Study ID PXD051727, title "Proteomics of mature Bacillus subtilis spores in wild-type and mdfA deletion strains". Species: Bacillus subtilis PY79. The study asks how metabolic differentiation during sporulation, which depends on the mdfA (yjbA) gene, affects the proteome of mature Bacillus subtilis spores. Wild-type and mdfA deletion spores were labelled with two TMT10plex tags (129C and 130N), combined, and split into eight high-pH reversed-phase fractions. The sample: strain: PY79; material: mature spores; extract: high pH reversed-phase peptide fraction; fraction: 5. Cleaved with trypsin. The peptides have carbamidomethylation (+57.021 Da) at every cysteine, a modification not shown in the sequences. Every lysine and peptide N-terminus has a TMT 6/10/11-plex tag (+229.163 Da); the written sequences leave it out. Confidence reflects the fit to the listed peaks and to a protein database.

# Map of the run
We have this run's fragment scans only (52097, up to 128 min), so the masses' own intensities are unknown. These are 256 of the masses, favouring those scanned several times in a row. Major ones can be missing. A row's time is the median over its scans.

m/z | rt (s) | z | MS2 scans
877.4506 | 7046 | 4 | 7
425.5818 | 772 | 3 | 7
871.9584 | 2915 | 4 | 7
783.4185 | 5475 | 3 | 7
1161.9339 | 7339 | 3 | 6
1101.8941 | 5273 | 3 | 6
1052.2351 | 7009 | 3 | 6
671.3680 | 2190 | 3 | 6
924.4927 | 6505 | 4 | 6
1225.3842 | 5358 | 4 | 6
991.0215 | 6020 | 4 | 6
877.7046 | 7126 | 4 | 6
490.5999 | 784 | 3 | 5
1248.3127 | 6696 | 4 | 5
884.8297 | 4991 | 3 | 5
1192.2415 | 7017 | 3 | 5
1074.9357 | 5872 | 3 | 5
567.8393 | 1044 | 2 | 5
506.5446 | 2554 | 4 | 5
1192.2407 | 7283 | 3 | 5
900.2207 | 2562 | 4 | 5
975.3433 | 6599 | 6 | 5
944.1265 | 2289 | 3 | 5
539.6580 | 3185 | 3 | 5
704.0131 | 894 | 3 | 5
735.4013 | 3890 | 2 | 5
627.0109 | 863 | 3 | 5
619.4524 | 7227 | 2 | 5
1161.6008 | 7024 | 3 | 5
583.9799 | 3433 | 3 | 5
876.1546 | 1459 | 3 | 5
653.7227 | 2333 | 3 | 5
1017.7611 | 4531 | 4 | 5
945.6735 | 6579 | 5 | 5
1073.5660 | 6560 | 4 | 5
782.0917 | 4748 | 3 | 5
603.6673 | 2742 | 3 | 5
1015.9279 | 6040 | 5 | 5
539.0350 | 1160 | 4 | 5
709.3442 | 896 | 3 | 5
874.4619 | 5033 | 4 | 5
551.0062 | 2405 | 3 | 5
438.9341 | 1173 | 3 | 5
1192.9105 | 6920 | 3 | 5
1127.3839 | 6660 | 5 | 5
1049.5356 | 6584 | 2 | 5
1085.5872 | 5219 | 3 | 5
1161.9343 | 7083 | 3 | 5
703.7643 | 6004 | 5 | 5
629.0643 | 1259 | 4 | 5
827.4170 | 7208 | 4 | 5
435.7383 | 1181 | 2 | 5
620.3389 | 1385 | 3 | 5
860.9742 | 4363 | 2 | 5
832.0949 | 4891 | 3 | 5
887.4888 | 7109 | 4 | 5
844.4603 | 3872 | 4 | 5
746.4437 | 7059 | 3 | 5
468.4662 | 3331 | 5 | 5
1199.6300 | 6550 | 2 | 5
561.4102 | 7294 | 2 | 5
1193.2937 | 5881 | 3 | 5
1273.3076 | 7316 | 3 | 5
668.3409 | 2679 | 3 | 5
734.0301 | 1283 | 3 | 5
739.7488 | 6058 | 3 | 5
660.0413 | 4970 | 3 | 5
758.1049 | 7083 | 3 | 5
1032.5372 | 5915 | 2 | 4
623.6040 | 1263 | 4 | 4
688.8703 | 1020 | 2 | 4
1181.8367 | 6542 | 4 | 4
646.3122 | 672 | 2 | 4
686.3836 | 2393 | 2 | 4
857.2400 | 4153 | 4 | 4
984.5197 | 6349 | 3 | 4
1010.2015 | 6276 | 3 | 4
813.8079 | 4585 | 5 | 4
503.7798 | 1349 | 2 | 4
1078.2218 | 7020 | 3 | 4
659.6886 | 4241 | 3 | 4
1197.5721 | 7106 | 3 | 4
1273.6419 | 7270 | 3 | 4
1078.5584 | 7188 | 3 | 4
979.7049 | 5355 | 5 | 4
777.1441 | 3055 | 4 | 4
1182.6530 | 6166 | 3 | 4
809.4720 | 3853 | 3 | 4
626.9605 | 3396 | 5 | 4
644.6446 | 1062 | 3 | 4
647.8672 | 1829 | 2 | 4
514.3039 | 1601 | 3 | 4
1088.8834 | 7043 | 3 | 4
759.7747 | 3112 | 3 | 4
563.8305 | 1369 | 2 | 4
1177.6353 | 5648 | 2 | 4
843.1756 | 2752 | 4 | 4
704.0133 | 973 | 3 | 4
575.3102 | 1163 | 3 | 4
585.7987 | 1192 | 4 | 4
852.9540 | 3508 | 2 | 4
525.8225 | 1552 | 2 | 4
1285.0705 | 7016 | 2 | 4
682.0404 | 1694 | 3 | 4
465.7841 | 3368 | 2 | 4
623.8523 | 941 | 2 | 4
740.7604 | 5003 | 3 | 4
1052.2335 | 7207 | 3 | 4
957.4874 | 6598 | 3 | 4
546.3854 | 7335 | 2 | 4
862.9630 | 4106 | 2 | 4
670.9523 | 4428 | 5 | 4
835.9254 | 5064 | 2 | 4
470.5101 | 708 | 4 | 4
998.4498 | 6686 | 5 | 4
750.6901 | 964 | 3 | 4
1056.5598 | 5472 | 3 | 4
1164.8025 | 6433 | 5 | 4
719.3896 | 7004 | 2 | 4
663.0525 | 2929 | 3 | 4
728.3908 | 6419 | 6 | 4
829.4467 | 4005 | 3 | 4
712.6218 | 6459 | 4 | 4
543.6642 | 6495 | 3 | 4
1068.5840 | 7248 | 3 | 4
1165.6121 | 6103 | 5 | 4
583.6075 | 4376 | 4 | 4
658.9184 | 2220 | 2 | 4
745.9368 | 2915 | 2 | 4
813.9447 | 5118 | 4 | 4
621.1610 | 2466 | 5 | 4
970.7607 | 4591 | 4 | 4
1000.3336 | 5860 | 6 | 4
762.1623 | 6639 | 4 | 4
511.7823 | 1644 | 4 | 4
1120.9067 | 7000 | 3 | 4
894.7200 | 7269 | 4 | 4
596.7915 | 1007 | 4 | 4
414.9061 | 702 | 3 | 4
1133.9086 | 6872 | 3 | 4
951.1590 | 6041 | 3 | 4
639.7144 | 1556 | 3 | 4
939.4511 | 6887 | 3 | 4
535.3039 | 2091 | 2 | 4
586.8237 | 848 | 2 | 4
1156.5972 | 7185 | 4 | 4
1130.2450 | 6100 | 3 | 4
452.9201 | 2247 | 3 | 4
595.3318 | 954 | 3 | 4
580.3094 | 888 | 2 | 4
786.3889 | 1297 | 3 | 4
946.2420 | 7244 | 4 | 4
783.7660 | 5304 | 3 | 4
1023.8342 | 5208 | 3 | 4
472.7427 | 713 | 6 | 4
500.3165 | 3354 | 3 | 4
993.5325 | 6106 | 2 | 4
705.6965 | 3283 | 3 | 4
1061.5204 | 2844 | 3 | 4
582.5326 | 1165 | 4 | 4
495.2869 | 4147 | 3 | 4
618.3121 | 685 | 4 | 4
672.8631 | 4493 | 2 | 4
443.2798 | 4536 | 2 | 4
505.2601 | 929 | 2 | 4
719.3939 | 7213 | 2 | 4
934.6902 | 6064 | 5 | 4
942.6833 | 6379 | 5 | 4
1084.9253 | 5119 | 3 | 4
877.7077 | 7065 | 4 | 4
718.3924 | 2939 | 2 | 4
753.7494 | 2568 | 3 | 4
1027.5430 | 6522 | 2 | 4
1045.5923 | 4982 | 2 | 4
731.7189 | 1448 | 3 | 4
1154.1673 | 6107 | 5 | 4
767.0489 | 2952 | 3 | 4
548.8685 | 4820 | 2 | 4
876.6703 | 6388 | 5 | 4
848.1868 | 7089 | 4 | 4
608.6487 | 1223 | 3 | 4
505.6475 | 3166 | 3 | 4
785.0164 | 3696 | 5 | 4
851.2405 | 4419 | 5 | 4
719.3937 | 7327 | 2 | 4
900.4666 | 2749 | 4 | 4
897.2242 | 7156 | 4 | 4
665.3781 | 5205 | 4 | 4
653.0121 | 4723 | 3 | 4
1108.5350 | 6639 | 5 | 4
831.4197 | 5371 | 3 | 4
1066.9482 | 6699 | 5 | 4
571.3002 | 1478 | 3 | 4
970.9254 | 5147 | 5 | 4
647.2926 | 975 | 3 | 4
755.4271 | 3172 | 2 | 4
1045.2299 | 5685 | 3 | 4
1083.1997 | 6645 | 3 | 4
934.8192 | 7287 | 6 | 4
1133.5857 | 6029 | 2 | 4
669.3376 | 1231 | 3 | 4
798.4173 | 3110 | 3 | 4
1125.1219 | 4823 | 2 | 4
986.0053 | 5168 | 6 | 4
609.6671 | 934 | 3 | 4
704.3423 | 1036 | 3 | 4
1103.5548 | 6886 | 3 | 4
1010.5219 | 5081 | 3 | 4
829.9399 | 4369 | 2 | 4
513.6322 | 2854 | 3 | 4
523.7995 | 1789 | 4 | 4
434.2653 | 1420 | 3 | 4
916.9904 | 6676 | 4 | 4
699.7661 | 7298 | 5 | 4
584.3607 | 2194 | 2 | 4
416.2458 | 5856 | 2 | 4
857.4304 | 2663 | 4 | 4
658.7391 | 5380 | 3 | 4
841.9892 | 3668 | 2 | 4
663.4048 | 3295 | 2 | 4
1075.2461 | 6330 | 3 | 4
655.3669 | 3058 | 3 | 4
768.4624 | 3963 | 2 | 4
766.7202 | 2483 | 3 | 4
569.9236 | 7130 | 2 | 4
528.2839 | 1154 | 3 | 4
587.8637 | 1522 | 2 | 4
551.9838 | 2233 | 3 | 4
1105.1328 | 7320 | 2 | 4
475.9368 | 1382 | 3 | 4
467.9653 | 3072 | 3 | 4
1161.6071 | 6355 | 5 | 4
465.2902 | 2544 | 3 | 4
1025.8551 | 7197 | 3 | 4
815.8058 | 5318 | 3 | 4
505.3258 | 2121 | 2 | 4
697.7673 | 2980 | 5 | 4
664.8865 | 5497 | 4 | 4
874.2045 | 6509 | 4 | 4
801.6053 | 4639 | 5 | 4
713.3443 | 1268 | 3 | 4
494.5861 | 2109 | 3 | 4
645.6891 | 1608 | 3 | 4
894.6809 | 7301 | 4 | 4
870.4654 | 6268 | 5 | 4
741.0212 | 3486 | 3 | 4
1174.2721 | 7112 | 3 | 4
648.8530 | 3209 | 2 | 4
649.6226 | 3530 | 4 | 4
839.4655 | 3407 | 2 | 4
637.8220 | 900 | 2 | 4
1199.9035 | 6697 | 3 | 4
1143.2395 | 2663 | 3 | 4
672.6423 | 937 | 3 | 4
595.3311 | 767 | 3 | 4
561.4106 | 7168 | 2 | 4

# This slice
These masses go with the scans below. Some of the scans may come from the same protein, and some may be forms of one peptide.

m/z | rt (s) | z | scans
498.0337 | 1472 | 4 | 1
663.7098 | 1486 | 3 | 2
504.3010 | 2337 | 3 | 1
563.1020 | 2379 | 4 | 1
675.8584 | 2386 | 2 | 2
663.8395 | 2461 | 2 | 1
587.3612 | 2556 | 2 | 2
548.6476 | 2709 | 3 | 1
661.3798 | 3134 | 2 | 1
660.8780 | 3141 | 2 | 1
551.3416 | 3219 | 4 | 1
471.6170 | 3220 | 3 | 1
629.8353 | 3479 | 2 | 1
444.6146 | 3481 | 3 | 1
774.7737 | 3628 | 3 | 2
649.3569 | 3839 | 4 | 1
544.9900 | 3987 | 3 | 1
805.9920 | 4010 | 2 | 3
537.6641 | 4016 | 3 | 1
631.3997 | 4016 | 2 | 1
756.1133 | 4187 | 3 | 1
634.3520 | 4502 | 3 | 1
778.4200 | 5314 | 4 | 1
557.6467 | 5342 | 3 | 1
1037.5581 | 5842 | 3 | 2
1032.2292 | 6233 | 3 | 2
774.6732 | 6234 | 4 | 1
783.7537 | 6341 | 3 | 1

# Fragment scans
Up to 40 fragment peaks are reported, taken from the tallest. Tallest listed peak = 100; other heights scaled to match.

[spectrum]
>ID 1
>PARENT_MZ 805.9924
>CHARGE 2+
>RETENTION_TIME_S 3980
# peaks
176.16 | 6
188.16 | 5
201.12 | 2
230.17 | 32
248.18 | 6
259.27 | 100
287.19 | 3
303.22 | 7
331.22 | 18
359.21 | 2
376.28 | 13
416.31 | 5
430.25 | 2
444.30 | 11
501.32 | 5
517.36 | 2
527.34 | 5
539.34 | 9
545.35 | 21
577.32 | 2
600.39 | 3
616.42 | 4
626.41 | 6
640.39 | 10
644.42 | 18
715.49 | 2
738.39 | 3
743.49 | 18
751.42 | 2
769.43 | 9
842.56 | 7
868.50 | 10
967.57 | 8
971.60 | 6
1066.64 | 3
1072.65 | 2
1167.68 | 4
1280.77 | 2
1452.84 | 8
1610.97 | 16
Peaks accounted for: 201.12 = int TV, 230.17 = tag ion, 303.22 = a(1), 331.22 = b(1), 376.28 = y(1), 416.31 = a(2), 444.30 = b(2), 517.36 = a(3), 527.34 = b(3)-H2O, 539.34 = y(2), 545.35 = b(3), 616.42 = a(4), 626.41 = b(4)-H2O, 640.39 = y(3), 644.42 = b(4), 715.49 = a(5), 743.49 = b(5), 751.42 = y(4)-H2O, 769.43 = y(4), 842.56 = b(6), 868.50 = y(5), 967.57 = y(6), 971.60 = b(7), 1066.64 = y(7), 1072.65 = b(8), 1167.68 = y(8), 1280.77 = y(9), 1610.97 = prec
Putative peptide: TITVVVETYK
Estimated probability: 99%
Alternative assignments: -
From: Small ribosomal subunit protein uS17 (rpsQ, P12874)

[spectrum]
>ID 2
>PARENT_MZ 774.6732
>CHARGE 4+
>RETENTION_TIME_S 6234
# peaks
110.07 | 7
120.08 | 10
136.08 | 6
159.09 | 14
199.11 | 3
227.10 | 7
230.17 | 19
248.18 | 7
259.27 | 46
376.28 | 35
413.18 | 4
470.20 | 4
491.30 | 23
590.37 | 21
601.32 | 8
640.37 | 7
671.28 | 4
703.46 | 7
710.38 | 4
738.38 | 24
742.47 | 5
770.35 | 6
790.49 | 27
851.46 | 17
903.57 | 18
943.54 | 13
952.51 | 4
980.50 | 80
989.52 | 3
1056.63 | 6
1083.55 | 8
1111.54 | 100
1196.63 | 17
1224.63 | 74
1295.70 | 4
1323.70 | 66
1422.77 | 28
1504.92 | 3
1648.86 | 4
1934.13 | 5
Peaks accounted for: 110.07 = H immonium, 159.09 = W immonium, 199.11 = int PE-CO, 227.10 = int PE, 230.17 = tag ion, 376.28 = y(1), 413.18 = int PEW, 470.20 = int PEWG, 491.30 = y(2), 590.37 = y(3), 601.32 = b(4), 671.28 = int PEWGSN, 703.46 = y(4), 710.38 = a(5), 738.38 = b(5), 790.49 = y(5), 851.46 = b(6), 903.57 = y(6), 952.51 = a(7), 980.50 = b(7), 1083.55 = a(8), 1111.54 = b(8), 1196.63 = a(9), 1224.63 = b(9), 1295.70 = a(10), 1323.70 = b(10), 1422.77 = b(11), 1648.86 = b(13)
Putative peptide: AGNEHLEMIVVPEWGSNVISLVDK via the M+1 peak
Estimated probability: 98%
Alternative assignments: -
From: Aldose 1-epimerase (galM, P39840)

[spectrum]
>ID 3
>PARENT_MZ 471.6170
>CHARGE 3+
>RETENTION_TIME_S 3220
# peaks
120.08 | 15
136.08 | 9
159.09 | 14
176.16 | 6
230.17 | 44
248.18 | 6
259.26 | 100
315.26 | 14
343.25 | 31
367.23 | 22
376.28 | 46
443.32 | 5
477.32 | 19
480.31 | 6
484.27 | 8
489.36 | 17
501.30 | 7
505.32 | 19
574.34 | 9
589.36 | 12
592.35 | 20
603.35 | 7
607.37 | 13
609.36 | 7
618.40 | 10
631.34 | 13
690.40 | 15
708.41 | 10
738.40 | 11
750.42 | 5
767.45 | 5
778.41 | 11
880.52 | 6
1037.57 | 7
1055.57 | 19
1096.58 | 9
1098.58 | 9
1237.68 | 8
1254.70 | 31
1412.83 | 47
Peaks accounted for: 159.09 = W immonium, 230.17 = tag ion, 367.23 = b(1), 376.28 = y(1), 480.31 = b(2), 489.36 = y(2), 609.36 = b(3), 738.40 = b(4), 1037.57 = b(6), 1412.83 = prec
Putative peptide: HIEEWLK
Estimated probability: 95%
Alternative assignments: -
From: CCA-adding enzyme (cca, P42977)

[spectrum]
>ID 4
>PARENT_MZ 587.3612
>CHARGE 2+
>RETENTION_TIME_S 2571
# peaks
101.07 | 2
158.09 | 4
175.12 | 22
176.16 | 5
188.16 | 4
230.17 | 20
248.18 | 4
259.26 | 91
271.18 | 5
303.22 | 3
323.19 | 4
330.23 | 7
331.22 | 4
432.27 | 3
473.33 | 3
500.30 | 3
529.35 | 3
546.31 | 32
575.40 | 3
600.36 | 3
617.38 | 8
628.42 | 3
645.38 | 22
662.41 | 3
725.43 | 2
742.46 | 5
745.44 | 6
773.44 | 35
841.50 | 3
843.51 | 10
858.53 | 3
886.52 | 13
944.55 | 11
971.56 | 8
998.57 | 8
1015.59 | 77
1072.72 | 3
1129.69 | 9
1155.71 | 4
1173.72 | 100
Peaks accounted for: 101.07 = Q immonium, 158.09 = y(1)-NH3, 175.12 = y(1), 230.17 = tag ion, 271.18 = y(2)-NH3, 303.22 = a(1), 331.22 = b(1), 432.27 = b(2), 529.35 = y(4), 546.31 = b(3), 617.38 = a(4), 628.42 = y(5), 645.38 = b(4), 725.43 = y(6)-NH3, 742.46 = y(6), 745.44 = a(5), 773.44 = b(5), 843.51 = y(7), 858.53 = a(6), 886.52 = b(6), 1173.72 = prec
Putative peptide: TTNVQLLR
Estimated probability: 99%
Alternative assignments: -
From: Aldose 1-epimerase (galM, P39840)

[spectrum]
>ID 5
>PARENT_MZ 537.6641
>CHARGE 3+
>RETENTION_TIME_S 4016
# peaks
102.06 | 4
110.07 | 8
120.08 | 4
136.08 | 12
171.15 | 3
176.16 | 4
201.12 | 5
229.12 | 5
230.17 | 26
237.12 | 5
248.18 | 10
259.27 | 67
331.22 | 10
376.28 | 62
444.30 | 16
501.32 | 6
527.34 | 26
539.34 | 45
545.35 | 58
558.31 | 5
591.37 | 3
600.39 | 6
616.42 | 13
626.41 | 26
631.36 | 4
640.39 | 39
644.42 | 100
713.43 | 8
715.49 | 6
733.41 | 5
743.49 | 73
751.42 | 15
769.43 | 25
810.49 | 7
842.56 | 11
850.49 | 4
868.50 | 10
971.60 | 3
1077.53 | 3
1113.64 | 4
Same neutral mass as scan 1, at another charge. Recurring here: that scan's b(5), b(6), b(7), y(1), y(2), y(3), y(4) and y(5).
Peaks accounted for: 102.06 = E immonium, 136.08 = Y immonium, 201.12 = int TV, 229.12 = int VE, 230.17 = tag ion, 331.22 = b(1), 376.28 = y(1), 444.30 = b(2), 527.34 = b(3)-H2O, 539.34 = y(2), 545.35 = b(3), 616.42 = a(4), 626.41 = b(4)-H2O, 640.39 = y(3), 644.42 = b(4), 715.49 = a(5), 743.49 = b(5), 751.42 = y(4)-H2O, 769.43 = y(4), 842.56 = b(6), 850.49 = y(5)-H2O, 868.50 = y(5), 971.60 = b(7)
Putative peptide: TITVVVETYK
Estimated probability: 99%
Alternative assignments: -
From: Small ribosomal subunit protein uS17 (rpsQ, P12874)

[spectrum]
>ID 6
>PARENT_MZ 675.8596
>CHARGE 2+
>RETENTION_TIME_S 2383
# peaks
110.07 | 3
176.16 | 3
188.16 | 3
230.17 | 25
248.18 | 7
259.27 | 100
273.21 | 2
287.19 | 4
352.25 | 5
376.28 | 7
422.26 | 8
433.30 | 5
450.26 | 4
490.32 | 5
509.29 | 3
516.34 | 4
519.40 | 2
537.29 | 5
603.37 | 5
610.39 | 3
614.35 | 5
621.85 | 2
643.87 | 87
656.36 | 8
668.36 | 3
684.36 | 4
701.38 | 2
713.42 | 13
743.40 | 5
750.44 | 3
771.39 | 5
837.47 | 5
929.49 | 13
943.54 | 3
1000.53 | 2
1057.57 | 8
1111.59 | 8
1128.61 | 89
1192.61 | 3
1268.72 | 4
Peaks accounted for: 230.17 = tag ion, 287.19 = b(1), 376.28 = y(1), 422.26 = a(2), 433.30 = y(2), 450.26 = b(2), 509.29 = a(3), 516.34 = y(3)-CH4SO, 537.29 = b(3), 603.37 = y(4)-CH4SO, 656.36 = a(4), 684.36 = b(4), 743.40 = a(5), 750.44 = y(5)-CH4SO, 771.39 = b(5), 837.47 = y(6)-CH4SO, 1000.53 = y(7)-CH4SO
Putative peptide: GYSFSM[Oxidation]GK
Estimated probability: 90%
Alternative assignments: -
From: Aminoglycoside 6-adenylyltransferase (aadK, P17585)

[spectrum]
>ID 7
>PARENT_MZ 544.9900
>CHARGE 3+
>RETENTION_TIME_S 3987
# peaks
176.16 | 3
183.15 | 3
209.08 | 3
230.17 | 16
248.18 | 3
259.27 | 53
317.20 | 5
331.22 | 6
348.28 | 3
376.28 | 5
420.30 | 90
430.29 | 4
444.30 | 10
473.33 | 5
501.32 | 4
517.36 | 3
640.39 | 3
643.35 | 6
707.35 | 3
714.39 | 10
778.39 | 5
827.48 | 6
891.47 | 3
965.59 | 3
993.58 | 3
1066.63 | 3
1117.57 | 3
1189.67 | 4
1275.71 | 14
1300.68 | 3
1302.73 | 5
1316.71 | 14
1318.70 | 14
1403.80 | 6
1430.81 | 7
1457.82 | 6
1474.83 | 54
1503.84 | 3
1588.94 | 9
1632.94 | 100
Peaks accounted for: no assignments
Putative peptide: no reliable match

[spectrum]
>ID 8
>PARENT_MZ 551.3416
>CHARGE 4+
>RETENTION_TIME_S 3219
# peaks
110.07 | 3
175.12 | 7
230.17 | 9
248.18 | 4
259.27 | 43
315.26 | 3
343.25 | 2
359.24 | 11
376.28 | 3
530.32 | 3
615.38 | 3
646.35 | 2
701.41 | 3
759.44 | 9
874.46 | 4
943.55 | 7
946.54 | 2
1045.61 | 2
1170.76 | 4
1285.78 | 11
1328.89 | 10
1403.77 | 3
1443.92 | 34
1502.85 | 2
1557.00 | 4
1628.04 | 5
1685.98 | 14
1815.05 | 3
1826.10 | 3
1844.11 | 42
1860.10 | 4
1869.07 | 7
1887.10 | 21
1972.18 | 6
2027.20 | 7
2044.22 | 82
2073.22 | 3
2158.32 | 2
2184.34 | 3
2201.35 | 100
Peaks accounted for: 175.12 = y(1), 230.17 = tag ion, 315.26 = a(1), 343.25 = b(1), 359.24 = y(3), 615.38 = b(11)+++, 646.35 = y(6), 701.41 = int KDDI, 759.44 = y(7), 874.46 = y(8), 1328.89 = b(6), 1403.77 = y(11), 1443.92 = b(7), 1502.85 = y(12), 1557.00 = b(8), 1628.04 = b(9), 1826.10 = b(11)-H2O, 1844.11 = b(11), 1860.10 = y(13)
Putative peptide: IKVGKDDIATDIAR
Estimated probability: 99%
Alternative assignments: -
From: L-Ala-D/L-Glu epimerase (ykfB, O34508)

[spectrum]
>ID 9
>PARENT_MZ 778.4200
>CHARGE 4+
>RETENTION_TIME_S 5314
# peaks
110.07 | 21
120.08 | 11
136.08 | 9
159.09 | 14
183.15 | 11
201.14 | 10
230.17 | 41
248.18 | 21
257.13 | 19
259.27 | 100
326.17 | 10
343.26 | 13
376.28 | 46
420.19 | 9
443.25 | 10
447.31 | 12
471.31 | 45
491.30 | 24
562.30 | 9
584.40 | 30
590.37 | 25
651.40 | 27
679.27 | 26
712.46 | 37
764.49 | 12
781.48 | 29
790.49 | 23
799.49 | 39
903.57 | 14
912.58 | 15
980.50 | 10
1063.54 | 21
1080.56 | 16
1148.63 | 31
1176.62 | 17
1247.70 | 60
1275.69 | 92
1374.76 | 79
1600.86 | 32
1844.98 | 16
Peaks accounted for: 110.07 = H immonium, 159.09 = W immonium, 230.17 = tag ion, 376.28 = y(1), 491.30 = y(2), 590.37 = y(3), 790.49 = y(5), 903.57 = y(6), 980.50 = b(7), 1063.54 = b(8)-CH4SO, 1176.62 = b(9)-CH4SO, 1275.69 = b(10)-CH4SO, 1374.76 = b(11)-CH4SO, 1600.86 = b(13)-CH4SO
Putative peptide: AGNEHLEM[Oxidation]IVVPEWGSNVISLVDK
Estimated probability: 90%
Alternative assignments: -
From: Aldose 1-epimerase (galM, P39840)

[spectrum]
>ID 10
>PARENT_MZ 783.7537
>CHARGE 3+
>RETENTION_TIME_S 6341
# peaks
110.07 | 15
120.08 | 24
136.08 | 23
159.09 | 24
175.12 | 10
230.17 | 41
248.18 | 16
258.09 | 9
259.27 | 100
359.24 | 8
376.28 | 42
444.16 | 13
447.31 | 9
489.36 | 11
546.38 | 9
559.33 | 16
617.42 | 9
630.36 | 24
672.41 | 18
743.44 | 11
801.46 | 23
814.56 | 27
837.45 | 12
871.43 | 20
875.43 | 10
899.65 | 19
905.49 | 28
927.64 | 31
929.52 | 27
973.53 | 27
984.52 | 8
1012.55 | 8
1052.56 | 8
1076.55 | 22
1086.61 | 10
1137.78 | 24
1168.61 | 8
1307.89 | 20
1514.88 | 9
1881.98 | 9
Peaks accounted for: 159.09 = W immonium, 175.12 = y(1), 230.17 = tag ion, 559.33 = b(3), 630.36 = y(6), 672.41 = b(4), 743.44 = y(7), 801.46 = b(5), 929.52 = b(6), 973.53 = y(9), 1012.55 = b(7)-CH4SO, 1076.55 = b(7), 1086.61 = y(10)
Putative peptide: LSELEQM[Oxidation]WLTELPAVTSR via the M+1 peak
Estimated probability: 99%
Alternative assignments: -
From: Aminodeoxychorismate synthase component 1 (pabB, P28820)

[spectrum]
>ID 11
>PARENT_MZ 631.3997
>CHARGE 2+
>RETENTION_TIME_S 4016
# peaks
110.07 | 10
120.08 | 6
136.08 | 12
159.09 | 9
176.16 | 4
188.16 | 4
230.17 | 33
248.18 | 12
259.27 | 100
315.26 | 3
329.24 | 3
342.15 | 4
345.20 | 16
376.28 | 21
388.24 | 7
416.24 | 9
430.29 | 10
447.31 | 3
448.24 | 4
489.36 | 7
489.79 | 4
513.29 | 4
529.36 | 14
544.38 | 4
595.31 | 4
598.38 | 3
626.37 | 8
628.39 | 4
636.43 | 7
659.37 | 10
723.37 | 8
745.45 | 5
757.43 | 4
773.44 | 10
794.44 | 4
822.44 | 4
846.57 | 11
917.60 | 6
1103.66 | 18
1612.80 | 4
Peaks accounted for: 120.08 = F immonium, 230.17 = tag ion, 345.20 = b(1), 376.28 = y(1), 388.24 = a(2), 416.24 = b(2), 489.36 = y(2), 513.29 = b(3), 598.38 = a(4), 626.37 = b(4), 636.43 = y(3), 745.45 = a(5), 773.44 = b(5), 846.57 = y(5), 917.60 = y(6)
Putative peptide: DAPLFLK
Estimated probability: 99%
Alternative assignments: -
From: CCA-adding enzyme (cca, P42977)

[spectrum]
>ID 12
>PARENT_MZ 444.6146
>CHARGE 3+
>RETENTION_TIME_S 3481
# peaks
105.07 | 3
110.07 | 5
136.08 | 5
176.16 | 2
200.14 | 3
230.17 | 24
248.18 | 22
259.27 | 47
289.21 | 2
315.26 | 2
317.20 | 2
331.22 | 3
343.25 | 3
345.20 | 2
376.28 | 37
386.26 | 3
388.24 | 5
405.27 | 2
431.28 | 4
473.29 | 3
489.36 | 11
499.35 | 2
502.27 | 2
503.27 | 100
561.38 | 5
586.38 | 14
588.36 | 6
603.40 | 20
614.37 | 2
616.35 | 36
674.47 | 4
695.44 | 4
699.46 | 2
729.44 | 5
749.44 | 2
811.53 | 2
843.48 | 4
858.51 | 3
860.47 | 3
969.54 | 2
Peaks accounted for: 230.17 = tag ion, 289.21 = a(1), 317.20 = b(1), 376.28 = y(1), 388.24 = b(2), 489.36 = y(2), 503.27 = b(3), 586.38 = y(3)-NH3, 588.36 = a(4), 603.40 = y(3), 616.35 = b(4), 699.46 = y(4)-NH3, 729.44 = b(5), 843.48 = b(6)
Putative peptide: SADLINIK
Estimated probability: 99%
Alternative assignments: -
From: L-Ala-D/L-Glu epimerase (ykfB, O34508)

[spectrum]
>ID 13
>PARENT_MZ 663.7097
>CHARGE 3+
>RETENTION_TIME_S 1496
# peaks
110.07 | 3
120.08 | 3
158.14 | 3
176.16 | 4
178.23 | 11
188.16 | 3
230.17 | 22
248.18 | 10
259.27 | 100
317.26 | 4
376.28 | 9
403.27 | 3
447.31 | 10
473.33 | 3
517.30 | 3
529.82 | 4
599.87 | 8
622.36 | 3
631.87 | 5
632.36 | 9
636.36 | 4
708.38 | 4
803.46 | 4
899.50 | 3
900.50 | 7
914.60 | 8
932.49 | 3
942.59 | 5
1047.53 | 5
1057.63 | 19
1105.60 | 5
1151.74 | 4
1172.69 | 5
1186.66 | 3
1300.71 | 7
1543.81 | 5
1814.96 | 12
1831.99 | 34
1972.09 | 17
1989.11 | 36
Peaks accounted for: 110.07 = H immonium, 120.08 = F immonium, 230.17 = tag ion, 376.28 = y(1), 403.27 = b(3)++, 447.31 = y(2), 803.46 = y(5), 914.60 = a(4), 932.49 = y(6), 942.59 = b(4), 1047.53 = y(7), 1057.63 = b(5), 1186.66 = b(6), 1300.71 = b(7), 1989.11 = prec
Putative peptide: FKAHDENNQAK
Estimated probability: 99%
Alternative assignments: -
From: Small ribosomal subunit protein uS17 (rpsQ, P12874)

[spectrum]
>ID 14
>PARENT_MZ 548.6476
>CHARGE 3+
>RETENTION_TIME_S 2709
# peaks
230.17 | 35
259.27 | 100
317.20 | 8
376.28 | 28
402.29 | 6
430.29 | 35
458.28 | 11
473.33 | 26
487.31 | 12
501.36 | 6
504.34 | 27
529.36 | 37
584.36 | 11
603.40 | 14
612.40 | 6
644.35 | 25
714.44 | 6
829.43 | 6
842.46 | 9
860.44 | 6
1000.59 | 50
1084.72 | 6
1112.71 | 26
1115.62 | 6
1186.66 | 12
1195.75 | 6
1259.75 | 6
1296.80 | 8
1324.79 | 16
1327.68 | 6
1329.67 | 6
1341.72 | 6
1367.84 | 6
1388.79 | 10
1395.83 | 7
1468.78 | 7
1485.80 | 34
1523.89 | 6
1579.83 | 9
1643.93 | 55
Peaks accounted for: 230.17 = tag ion, 376.28 = y(1), 430.29 = a(2), 458.28 = b(2), 473.33 = y(2), 612.40 = y(3)-NH3, 644.35 = b(4), 829.43 = b(6), 1000.59 = y(6), 1115.62 = y(7), 1186.66 = y(8), 1643.93 = prec
Putative peptide: LDAN[Deamidated]QGWRPK
Estimated probability: 99%
Alternative assignments: -
From: L-Ala-D/L-Glu epimerase (ykfB, O34508)

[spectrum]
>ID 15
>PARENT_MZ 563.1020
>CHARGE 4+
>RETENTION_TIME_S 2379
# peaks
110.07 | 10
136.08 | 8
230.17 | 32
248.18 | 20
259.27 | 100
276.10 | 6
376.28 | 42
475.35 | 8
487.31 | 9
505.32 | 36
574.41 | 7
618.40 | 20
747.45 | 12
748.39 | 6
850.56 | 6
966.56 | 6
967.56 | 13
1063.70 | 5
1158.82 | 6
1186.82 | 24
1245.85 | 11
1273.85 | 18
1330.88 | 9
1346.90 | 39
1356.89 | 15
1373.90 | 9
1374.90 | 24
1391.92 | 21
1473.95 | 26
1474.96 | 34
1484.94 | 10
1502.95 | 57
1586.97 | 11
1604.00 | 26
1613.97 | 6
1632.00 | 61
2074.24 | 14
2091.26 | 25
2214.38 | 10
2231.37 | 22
Peaks accounted for: 230.17 = tag ion, 376.28 = y(1), 487.31 = y(2)-H2O, 505.32 = y(2), 618.40 = y(3), 747.45 = y(4), 1158.82 = a(4), 1186.82 = b(4), 1245.85 = a(5), 1273.85 = b(5), 1346.90 = a(6), 1356.89 = b(6)-H2O, 1374.90 = b(6), 1474.96 = a(7), 1484.94 = b(7)-H2O, 1502.95 = b(7), 1604.00 = a(8), 1632.00 = b(8)
Putative peptide: KKIESTQELEK
Estimated probability: 99%
Alternative assignments: -
From: Thioredoxin-like protein YtpP (ytpP, O34357)

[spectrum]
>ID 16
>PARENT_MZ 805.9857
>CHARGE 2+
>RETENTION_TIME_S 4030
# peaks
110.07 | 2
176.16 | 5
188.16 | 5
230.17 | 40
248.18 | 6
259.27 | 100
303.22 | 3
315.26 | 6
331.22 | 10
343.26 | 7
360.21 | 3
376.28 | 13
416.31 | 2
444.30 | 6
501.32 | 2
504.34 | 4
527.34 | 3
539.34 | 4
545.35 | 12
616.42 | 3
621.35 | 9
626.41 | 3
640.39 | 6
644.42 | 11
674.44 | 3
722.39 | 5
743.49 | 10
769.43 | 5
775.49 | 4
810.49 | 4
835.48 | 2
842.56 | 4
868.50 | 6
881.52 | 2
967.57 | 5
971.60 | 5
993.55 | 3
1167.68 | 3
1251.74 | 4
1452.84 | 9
The same precursor as scan 1. The peaks in common include that scan's b(7), y(1), y(2), y(3), y(4), y(5), y(6) and y(8).
Peaks accounted for: 230.17 = tag ion, 303.22 = a(1), 331.22 = b(1), 376.28 = y(1), 416.31 = a(2), 444.30 = b(2), 527.34 = b(3)-H2O, 539.34 = y(2), 545.35 = b(3), 616.42 = a(4), 626.41 = b(4)-H2O, 640.39 = y(3), 644.42 = b(4), 743.49 = b(5), 769.43 = y(4), 842.56 = b(6), 868.50 = y(5), 967.57 = y(6), 971.60 = b(7), 1167.68 = y(8)
Putative peptide: TITVVVETYK
Estimated probability: 90%
Alternative assignments: -
From: Small ribosomal subunit protein uS17 (rpsQ, P12874)

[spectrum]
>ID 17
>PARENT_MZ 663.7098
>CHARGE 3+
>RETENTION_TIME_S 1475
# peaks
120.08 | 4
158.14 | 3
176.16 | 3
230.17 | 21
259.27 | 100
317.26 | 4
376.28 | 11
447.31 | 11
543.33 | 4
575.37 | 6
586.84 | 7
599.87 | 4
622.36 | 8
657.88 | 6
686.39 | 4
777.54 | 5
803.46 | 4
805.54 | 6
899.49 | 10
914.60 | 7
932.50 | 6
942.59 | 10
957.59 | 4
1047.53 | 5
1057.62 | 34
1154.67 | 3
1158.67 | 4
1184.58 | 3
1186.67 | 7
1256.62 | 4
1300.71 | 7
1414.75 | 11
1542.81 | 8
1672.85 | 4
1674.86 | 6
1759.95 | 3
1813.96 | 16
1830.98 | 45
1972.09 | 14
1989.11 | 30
The same precursor as scan 13 and at about the same time. Recurring here: that scan's b(5), b(6), b(7), y(1), y(2), y(5), y(6) and y(7).
Peaks accounted for: 120.08 = F immonium, 230.17 = tag ion, 376.28 = y(1), 447.31 = y(2), 575.37 = y(3), 777.54 = a(3), 803.46 = y(5), 805.54 = b(3), 914.60 = a(4), 932.50 = y(6), 942.59 = b(4), 1047.53 = y(7), 1057.62 = b(5), 1158.67 = a(6), 1184.58 = y(8), 1186.67 = b(6), 1300.71 = b(7), 1414.75 = b(8), 1542.81 = b(9), 1989.11 = prec
Putative peptide: FKAHDENNQAK
Estimated probability: 99%
Alternative assignments: -
From: Small ribosomal subunit protein uS17 (rpsQ, P12874)

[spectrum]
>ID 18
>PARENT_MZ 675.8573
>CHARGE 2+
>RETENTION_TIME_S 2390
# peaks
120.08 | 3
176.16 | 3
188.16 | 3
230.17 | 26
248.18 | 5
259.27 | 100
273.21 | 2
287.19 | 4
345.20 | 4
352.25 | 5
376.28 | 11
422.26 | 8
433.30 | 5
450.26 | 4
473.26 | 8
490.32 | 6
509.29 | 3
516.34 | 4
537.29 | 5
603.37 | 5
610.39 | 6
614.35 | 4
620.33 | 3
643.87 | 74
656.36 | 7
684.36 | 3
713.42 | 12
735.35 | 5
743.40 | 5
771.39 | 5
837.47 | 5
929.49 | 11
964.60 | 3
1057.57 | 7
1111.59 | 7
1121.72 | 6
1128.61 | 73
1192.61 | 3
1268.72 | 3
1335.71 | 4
Same precursor as scan 6 and at about the same time. The peaks in common include scan 6's b(1), b(2), b(3), b(4), b(5), y(1) and y(2).
Peaks accounted for: 120.08 = F immonium, 230.17 = tag ion, 287.19 = b(1), 376.28 = y(1), 422.26 = a(2), 433.30 = y(2), 450.26 = b(2), 509.29 = a(3), 516.34 = y(3)-CH4SO, 537.29 = b(3), 603.37 = y(4)-CH4SO, 656.36 = a(4), 684.36 = b(4), 743.40 = a(5), 771.39 = b(5), 837.47 = y(6)-CH4SO
Putative peptide: GYSFSM[Oxidation]GK
Estimated probability: 90%
Alternative assignments: -
From: Aminoglycoside 6-adenylyltransferase (aadK, P17585)

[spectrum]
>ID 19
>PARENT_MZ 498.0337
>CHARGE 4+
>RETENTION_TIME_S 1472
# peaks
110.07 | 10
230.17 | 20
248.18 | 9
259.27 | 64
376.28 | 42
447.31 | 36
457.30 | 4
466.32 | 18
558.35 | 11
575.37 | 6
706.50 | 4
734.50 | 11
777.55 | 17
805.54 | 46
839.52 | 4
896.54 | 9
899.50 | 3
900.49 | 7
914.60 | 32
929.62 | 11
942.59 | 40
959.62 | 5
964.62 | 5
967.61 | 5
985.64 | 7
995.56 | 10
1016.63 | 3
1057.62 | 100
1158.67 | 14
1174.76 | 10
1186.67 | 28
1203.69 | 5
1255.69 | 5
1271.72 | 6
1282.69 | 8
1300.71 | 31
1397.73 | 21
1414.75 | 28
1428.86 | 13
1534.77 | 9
The same neutral mass as scan 13, at another charge and at about the same time. Recurring here: that scan's b(4), b(5), b(6), b(7), y(1) and y(2).
Peaks accounted for: 110.07 = H immonium, 230.17 = tag ion, 376.28 = y(1), 447.31 = y(2), 558.35 = y(3)-NH3, 575.37 = y(3), 706.50 = a(2), 734.50 = b(2), 777.55 = a(3), 805.54 = b(3), 914.60 = a(4), 942.59 = b(4), 1057.62 = b(5), 1158.67 = a(6), 1186.67 = b(6), 1282.69 = b(7)-H2O, 1300.71 = b(7), 1397.73 = b(8)-NH3, 1414.75 = b(8)
Putative peptide: FKAHDENNQAK
Estimated probability: 99%
Alternative assignments: -
From: Small ribosomal subunit protein uS17 (rpsQ, P12874)

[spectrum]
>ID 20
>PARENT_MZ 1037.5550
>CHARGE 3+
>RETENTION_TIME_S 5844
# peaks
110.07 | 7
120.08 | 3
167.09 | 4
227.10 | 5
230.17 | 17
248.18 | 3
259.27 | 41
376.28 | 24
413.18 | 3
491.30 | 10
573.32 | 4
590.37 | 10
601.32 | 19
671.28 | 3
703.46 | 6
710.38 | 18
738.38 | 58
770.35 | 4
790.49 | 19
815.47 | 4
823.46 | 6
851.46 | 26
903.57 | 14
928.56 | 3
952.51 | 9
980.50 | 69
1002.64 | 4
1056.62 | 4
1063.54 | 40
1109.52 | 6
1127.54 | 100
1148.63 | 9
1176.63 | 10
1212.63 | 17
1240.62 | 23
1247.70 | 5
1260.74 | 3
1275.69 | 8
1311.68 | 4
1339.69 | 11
The same neutral mass as scan 9, at another charge, but 9 min later. The peaks in common include that scan's b(7), y(1), y(2), y(3), y(5) and y(6).
Peaks accounted for: 110.07 = H immonium, 227.10 = int PE, 230.17 = tag ion, 376.28 = y(1), 413.18 = int PEW, 491.30 = y(2), 573.32 = a(4), 590.37 = y(3), 601.32 = b(4), 671.28 = int PEWGSN, 703.46 = y(4), 710.38 = a(5), 738.38 = b(5), 790.49 = y(5), 823.46 = a(6), 851.46 = b(6), 903.57 = y(6), 952.51 = a(7), 980.50 = b(7), 1002.64 = y(7), 1063.54 = b(8)-CH4SO, 1109.52 = b(8)-H2O, 1127.54 = b(8), 1176.63 = b(9)-CH4SO, 1212.63 = a(9), 1240.62 = b(9), 1260.74 = y(10), 1275.69 = b(10)-CH4SO, 1339.69 = b(10)
Putative peptide: AGNEHLEM[Oxidation]IVVPEWGSNVISLVDK
Estimated probability: 99%
Alternative assignments: -
From: Aldose 1-epimerase (galM, P39840)

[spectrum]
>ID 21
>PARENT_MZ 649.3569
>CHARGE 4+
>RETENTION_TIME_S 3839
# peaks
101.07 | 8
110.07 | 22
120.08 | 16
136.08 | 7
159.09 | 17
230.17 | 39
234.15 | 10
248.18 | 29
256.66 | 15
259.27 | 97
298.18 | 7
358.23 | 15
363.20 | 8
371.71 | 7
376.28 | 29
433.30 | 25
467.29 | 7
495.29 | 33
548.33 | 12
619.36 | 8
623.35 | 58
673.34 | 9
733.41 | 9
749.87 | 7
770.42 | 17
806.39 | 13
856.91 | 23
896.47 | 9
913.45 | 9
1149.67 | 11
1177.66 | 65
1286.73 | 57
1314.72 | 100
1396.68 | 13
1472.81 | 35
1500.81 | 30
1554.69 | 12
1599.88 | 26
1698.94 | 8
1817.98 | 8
Peaks accounted for: 101.07 = Q immonium, 110.07 = H immonium, 120.08 = F immonium, 136.08 = Y immonium, 159.09 = W immonium, 230.17 = tag ion, 376.28 = y(1), 433.30 = y(2), 548.33 = y(3), 619.36 = y(4), 673.34 = b(4), 733.41 = y(5), 896.47 = y(6), 1149.67 = a(6), 1177.66 = b(6), 1286.73 = a(7), 1314.72 = b(7), 1472.81 = a(8), 1500.81 = b(8), 1599.88 = b(9), 1698.94 = b(10)
Putative peptide: ADEQFKHWVVYNADGK
Estimated probability: 99%
Alternative assignments: -
From: Aldose 1-epimerase (galM, P39840)

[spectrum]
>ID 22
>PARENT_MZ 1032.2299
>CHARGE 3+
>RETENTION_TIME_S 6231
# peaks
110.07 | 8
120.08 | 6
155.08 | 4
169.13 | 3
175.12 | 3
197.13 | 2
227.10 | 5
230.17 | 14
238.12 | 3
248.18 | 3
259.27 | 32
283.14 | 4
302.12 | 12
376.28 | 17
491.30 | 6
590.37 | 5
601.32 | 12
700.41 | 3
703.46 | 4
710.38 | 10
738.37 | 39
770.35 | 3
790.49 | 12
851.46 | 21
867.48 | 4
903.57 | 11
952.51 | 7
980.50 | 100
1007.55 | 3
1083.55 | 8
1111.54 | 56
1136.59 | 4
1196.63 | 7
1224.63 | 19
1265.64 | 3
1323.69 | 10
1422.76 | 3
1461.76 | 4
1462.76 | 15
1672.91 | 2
Against scan 20, the neutral mass is about 15.98 Da lighter. Recurring here: scan 20's b(6), b(7), y(1), y(2), y(3), y(4), y(5) and y(6). Moved by the same mass: that scan's b(8) to 1111.54, b(9) to 1224.63, b(10) to 1323.69.
Peaks accounted for: 110.07 = H immonium, 169.13 = int VP-CO, 197.13 = int VP, 227.10 = int PE, 230.17 = tag ion, 376.28 = y(1), 491.30 = y(2), 590.37 = y(3), 601.32 = b(4), 703.46 = y(4), 710.38 = a(5), 738.37 = b(5), 790.49 = y(5), 851.46 = b(6), 903.57 = y(6), 952.51 = a(7), 980.50 = b(7), 1083.55 = a(8), 1111.54 = b(8), 1196.63 = a(9), 1224.63 = b(9), 1323.69 = b(10), 1422.76 = b(11), 1672.91 = y(13)
Putative peptide: AGNEHLEMIVVPEWGSNVISLVDK
Estimated probability: 99%
Alternative assignments: -
From: Aldose 1-epimerase (galM, P39840)

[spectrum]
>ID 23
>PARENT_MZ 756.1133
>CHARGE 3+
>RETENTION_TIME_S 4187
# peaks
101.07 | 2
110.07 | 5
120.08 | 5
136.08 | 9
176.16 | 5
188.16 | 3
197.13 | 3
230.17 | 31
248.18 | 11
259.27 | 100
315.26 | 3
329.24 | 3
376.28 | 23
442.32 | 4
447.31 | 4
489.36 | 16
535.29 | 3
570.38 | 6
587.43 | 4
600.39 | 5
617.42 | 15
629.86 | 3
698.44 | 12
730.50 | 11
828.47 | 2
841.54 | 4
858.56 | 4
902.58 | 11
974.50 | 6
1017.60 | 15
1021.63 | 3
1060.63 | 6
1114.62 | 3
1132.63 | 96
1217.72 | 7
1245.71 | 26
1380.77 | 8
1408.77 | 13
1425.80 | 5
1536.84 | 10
Peaks accounted for: 101.07 = Q immonium, 136.08 = Y immonium, 230.17 = tag ion, 376.28 = y(1), 489.36 = y(2), 587.43 = b(1), 600.39 = y(3)-NH3, 617.42 = y(3), 730.50 = y(4), 841.54 = y(5)-NH3, 858.56 = y(5), 902.58 = b(4), 1017.60 = b(5), 1021.63 = y(6), 1114.62 = b(6)-H2O, 1132.63 = b(6), 1217.72 = a(7), 1245.71 = b(7), 1408.77 = b(8), 1536.84 = b(9)
Putative peptide: KISDDDLYQLQLK
Estimated probability: 99%
Alternative assignments: -
From: Penicillin-binding protein 2A (pbpA, P54488)

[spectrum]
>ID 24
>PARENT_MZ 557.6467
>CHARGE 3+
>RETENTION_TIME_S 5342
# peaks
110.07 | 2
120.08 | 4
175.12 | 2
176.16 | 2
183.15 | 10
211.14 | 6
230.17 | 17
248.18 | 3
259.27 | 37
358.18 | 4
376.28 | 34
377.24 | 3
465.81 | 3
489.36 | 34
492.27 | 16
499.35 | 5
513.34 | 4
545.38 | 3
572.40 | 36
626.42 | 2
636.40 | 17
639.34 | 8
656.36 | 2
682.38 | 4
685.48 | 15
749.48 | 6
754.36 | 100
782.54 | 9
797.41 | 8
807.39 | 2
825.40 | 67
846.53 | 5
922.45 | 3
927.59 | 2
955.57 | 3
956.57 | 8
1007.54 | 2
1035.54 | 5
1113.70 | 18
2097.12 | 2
Peaks accounted for: 120.08 = F immonium, 183.15 = int PL-CO, 211.14 = int PL, 230.17 = tag ion, 358.18 = int PLM[Oxidation], 376.28 = y(1), 377.24 = b(1), 489.36 = y(2), 492.27 = b(2), 572.40 = y(3)-CH4SO, 636.40 = y(3), 639.34 = b(3), 685.48 = y(4)-CH4SO, 749.48 = y(4), 754.36 = b(4), 782.54 = y(5)-CH4SO, 797.41 = a(5), 807.39 = b(5)-H2O, 825.40 = b(5), 846.53 = y(5), 922.45 = b(6), 1007.54 = a(7), 1035.54 = b(7)
Putative peptide: FDFDAPLM[Oxidation]LK
Estimated probability: 99%
Alternative assignments: -
From: L-Ala-D/L-Glu epimerase (ykfB, O34508)

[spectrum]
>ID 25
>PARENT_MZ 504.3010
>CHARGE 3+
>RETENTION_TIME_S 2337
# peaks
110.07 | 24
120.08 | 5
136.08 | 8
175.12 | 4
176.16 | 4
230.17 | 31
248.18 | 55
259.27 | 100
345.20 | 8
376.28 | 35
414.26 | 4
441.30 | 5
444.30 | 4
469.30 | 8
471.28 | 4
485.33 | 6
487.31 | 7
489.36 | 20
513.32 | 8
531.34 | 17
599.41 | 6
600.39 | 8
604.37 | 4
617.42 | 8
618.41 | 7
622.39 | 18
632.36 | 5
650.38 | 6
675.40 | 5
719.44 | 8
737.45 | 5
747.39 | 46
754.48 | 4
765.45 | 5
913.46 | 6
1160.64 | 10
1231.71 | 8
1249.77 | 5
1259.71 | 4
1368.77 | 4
Peaks accounted for: 110.07 = H immonium, 230.17 = tag ion, 376.28 = y(1), 444.30 = b(2), 487.31 = y(2)-H2O, 513.32 = b(3)-H2O, 531.34 = b(3), 600.39 = y(3)-H2O, 618.41 = y(3), 737.45 = a(5), 765.45 = b(5)
Putative peptide: TLSPHQLEK
Estimated probability: 90%
Alternative assignments: -
From: Deoxyguanosine kinase (dgk, P37530)

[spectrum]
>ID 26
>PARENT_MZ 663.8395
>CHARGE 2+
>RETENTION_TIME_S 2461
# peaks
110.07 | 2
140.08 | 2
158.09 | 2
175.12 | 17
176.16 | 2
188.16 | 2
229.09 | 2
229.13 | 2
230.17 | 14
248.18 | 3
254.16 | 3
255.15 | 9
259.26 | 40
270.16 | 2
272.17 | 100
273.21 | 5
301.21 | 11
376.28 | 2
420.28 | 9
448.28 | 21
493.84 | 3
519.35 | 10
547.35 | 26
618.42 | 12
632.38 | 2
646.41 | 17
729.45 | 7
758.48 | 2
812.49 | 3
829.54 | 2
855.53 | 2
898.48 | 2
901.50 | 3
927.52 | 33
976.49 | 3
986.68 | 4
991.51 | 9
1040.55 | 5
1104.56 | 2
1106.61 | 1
Peaks accounted for: 158.09 = y(1)-NH3, 175.12 = y(1), 230.17 = tag ion, 254.16 = y(2)-H2O, 255.15 = y(2)-NH3, 272.17 = y(2), 273.21 = a(1), 301.21 = b(1), 420.28 = a(2), 448.28 = b(2), 519.35 = a(3), 547.35 = b(3), 618.42 = a(4), 646.41 = b(4), 729.45 = b(5)-CH4SO, 991.51 = b(7)-CH4SO
Putative peptide: AFVVM[Oxidation]M[Oxidation]DPR
Estimated probability: 99%
Alternative assignments: -
From: Penicillin-binding protein 2A (pbpA, P54488)

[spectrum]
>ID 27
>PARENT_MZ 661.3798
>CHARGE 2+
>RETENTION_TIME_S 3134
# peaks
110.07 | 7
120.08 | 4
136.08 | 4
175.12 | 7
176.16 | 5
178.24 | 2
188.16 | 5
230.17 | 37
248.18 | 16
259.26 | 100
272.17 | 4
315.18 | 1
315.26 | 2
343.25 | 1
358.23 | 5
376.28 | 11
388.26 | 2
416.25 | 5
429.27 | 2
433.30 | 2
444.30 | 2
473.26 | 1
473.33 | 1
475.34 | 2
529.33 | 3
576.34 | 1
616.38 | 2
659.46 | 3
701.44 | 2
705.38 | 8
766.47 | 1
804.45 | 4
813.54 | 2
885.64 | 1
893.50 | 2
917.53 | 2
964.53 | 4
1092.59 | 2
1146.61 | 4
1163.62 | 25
Peaks accounted for: 120.08 = F immonium, 175.12 = y(1), 230.17 = tag ion, 358.23 = b(1), 429.27 = b(2), 473.26 = y(8)-H2O++, 576.34 = b(3), 616.38 = y(5), 705.38 = b(4), 804.45 = b(5), 917.53 = b(6)
Putative peptide: QAFEVLQTR via the M+1 peak
Estimated probability: 90%
Alternative assignments: -
From: L-Ala-D/L-Glu epimerase (ykfB, O34508)

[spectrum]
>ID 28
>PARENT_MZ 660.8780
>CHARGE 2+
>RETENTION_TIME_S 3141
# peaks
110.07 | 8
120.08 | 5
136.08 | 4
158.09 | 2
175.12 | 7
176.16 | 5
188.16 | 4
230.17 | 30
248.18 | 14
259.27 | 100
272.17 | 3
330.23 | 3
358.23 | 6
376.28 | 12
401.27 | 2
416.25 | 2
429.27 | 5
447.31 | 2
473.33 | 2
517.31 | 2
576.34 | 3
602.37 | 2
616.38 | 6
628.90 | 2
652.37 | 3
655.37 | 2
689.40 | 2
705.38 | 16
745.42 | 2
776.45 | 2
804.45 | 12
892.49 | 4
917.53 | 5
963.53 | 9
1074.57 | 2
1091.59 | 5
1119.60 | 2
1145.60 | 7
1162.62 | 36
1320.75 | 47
Peaks accounted for: 120.08 = F immonium, 158.09 = y(1)-NH3, 175.12 = y(1), 230.17 = tag ion, 330.23 = a(1), 358.23 = b(1), 401.27 = a(2), 429.27 = b(2), 517.31 = y(4), 576.34 = b(3), 616.38 = y(5), 652.37 = prec-NH3++, 705.38 = b(4), 745.42 = y(6), 776.45 = a(5), 804.45 = b(5), 892.49 = y(7), 917.53 = b(6), 963.53 = y(8), 1320.75 = prec
Putative peptide: QAFEVLQTR
Estimated probability: 99%
Alternative assignments: -
From: L-Ala-D/L-Glu epimerase (ykfB, O34508)

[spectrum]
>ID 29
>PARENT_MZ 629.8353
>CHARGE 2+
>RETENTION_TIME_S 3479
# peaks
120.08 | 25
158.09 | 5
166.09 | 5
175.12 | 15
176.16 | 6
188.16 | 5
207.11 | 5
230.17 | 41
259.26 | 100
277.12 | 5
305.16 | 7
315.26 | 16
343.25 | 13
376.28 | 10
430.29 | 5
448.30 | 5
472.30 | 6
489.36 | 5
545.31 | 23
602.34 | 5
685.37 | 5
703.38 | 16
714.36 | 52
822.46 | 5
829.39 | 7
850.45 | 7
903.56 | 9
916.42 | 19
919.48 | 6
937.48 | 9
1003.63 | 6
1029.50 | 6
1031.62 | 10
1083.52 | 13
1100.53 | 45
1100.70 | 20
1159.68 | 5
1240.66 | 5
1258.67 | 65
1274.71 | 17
Peaks accounted for: 120.08 = F immonium, 158.09 = y(1)-NH3, 175.12 = y(1), 230.17 = tag ion, 305.16 = y(2)-NH3, 315.26 = a(1), 343.25 = b(1), 430.29 = b(2), 545.31 = b(3), 602.34 = b(4), 685.37 = b(5)-H2O, 703.38 = b(5), 714.36 = y(6), 822.46 = a(6), 829.39 = y(7), 850.45 = b(6), 916.42 = y(8), 919.48 = b(7)-H2O, 937.48 = b(7), 1258.67 = prec
Putative peptide: ISDGTFSFR
Estimated probability: 99%
Alternative assignments: -
From: Aldose 1-epimerase (galM, P39840)

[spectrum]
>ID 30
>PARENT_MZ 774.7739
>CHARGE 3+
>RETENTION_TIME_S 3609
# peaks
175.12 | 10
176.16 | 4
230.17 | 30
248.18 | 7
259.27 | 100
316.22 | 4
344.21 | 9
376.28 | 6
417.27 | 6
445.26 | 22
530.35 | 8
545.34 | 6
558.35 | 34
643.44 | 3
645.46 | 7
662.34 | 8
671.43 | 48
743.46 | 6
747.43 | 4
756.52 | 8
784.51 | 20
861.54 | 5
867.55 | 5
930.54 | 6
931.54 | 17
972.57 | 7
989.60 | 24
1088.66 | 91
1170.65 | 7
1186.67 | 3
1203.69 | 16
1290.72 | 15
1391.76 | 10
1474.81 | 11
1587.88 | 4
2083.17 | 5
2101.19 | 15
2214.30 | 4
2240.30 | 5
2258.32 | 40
Peaks accounted for: no assignments
Putative peptide: unassigned

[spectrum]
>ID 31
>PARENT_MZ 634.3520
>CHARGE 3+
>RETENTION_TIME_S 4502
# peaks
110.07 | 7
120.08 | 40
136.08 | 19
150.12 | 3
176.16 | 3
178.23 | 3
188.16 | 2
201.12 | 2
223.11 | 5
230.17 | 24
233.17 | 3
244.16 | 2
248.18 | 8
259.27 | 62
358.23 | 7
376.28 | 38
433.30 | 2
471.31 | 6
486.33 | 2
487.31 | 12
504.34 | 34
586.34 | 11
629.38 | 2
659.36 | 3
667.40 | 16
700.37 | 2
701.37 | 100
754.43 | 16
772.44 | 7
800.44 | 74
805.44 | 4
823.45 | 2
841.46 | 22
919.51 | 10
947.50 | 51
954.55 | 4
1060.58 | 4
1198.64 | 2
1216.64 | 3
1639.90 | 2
Peaks accounted for: 120.08 = F immonium, 136.08 = Y immonium, 201.12 = int LS, 230.17 = tag ion, 244.16 = y(2)-NH3++, 358.23 = b(1), 376.28 = y(1), 471.31 = b(2), 486.33 = y(2)-H2O, 487.31 = y(2)-NH3, 504.34 = y(2), 586.34 = b(3), 667.40 = y(3), 701.37 = b(4), 754.43 = y(4), 772.44 = a(5), 800.44 = b(5), 823.45 = y(5)-H2O, 841.46 = y(5), 919.51 = a(6), 947.50 = b(6), 954.55 = y(6), 1060.58 = b(7), 1216.64 = b(9)-H2O
Putative peptide: QLDDVFLSSYQK
Estimated probability: 99%
Alternative assignments: -
From: Aldose 1-epimerase (galM, P39840)

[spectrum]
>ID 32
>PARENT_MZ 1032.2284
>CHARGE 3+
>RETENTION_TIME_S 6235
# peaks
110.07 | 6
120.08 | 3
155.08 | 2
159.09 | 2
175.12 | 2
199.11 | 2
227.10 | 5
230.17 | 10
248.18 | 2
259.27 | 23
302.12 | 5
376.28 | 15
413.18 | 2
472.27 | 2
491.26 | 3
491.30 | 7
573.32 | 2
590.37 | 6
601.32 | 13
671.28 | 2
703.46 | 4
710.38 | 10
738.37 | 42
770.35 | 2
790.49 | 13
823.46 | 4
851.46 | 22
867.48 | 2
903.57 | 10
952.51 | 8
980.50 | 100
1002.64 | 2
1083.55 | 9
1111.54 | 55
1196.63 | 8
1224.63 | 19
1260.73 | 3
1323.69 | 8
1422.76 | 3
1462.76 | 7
The same precursor as scan 22 and at about the same time. The peaks in common include that scan's b(10), b(11), y(1), y(2), y(3), y(4), y(5) and y(6).
Peaks accounted for: 110.07 = H immonium, 159.09 = W immonium, 199.11 = int PE-CO, 227.10 = int PE, 230.17 = tag ion, 376.28 = y(1), 413.18 = int PEW, 472.27 = b(3), 491.30 = y(2), 573.32 = a(4), 590.37 = y(3), 601.32 = b(4), 671.28 = int PEWGSN, 703.46 = y(4), 710.38 = a(5), 738.37 = b(5), 790.49 = y(5), 823.46 = a(6), 851.46 = b(6), 903.57 = y(6), 952.51 = a(7), 980.50 = b(7), 1002.64 = y(7), 1083.55 = a(8), 1111.54 = b(8), 1196.63 = a(9), 1224.63 = b(9), 1260.73 = y(10), 1323.69 = b(10), 1422.76 = b(11)
Putative peptide: AGNEHLEMIVVPEWGSNVISLVDK
Estimated probability: 99%
Alternative assignments: -
From: Aldose 1-epimerase (galM, P39840)

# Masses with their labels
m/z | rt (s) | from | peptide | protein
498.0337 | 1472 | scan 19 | FKAHDENNQAK | rpsQ
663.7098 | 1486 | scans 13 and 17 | FKAHDENNQAK | rpsQ
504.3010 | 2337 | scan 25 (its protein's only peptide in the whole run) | TLSPHQLEK | dgk (rests on one peptide)
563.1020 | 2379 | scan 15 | KKIESTQELEK | ytpP
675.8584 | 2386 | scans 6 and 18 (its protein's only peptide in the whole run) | GYSFSM[Oxidation]GK | aadK (rests on one peptide)
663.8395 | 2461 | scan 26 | AFVVM[Oxidation]M[Oxidation]DPR | pbpA
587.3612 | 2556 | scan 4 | TTNVQLLR | galM
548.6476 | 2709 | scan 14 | LDAN[Deamidated]QGWRPK | ykfB
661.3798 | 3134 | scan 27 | QAFEVLQTR via the M+1 peak | ykfB
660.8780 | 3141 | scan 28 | QAFEVLQTR | ykfB
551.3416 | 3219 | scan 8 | IKVGKDDIATDIAR | ykfB
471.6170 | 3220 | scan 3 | HIEEWLK | cca
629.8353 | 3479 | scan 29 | ISDGTFSFR | galM
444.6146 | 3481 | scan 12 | SADLINIK | ykfB
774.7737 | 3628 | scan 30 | unlabelled | -
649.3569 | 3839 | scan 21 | ADEQFKHWVVYNADGK | galM
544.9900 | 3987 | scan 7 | unlabelled | -
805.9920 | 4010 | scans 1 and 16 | TITVVVETYK | rpsQ
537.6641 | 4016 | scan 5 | TITVVVETYK | rpsQ
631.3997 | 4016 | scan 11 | DAPLFLK | cca
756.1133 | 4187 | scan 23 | KISDDDLYQLQLK | pbpA
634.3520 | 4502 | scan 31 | QLDDVFLSSYQK | galM
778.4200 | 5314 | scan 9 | AGNEHLEM[Oxidation]IVVPEWGSNVISLVDK | galM
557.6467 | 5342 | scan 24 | FDFDAPLM[Oxidation]LK | ykfB
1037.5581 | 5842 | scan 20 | AGNEHLEM[Oxidation]IVVPEWGSNVISLVDK | galM
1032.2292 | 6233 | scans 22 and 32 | AGNEHLEMIVVPEWGSNVISLVDK | galM
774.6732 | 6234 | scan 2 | AGNEHLEMIVVPEWGSNVISLVDK via the M+1 peak | galM
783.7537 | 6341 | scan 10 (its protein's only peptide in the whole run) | LSELEQM[Oxidation]WLTELPAVTSR via the M+1 peak | pabB (rests on one peptide)

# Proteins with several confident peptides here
- Scans 1, 5, 13, 16, 17 and 19: 2 peptides of Small ribosomal subunit protein uS17 (rpsQ, P12874). These scans cover residues 22-31 and 46-56 of its 87 residues.
- Scans 2, 4, 9, 20, 21, 22, 29, 31 and 32: 5 peptides of Aldose 1-epimerase (galM, P39840). These scans cover residues 18-49, 75-83, 228-239 and 261-276 of its 325 residues.
- Scans 3 and 11: 2 peptides of CCA-adding enzyme (cca, P42977). These scans cover residues 265-271 and 386-392 of its 397 residues.
- Scans 8, 12, 14, 24, 27 and 28: 5 peptides of L-Ala-D/L-Glu epimerase (ykfB, O34508). These scans cover residues 161-174, 190-199, 252-268 and 320-329 of its 366 residues.
- Scans 23 and 26: 2 peptides of Penicillin-binding protein 2A (pbpA, P54488). These scans cover residues 153-165 and 352-360 of its 716 residues.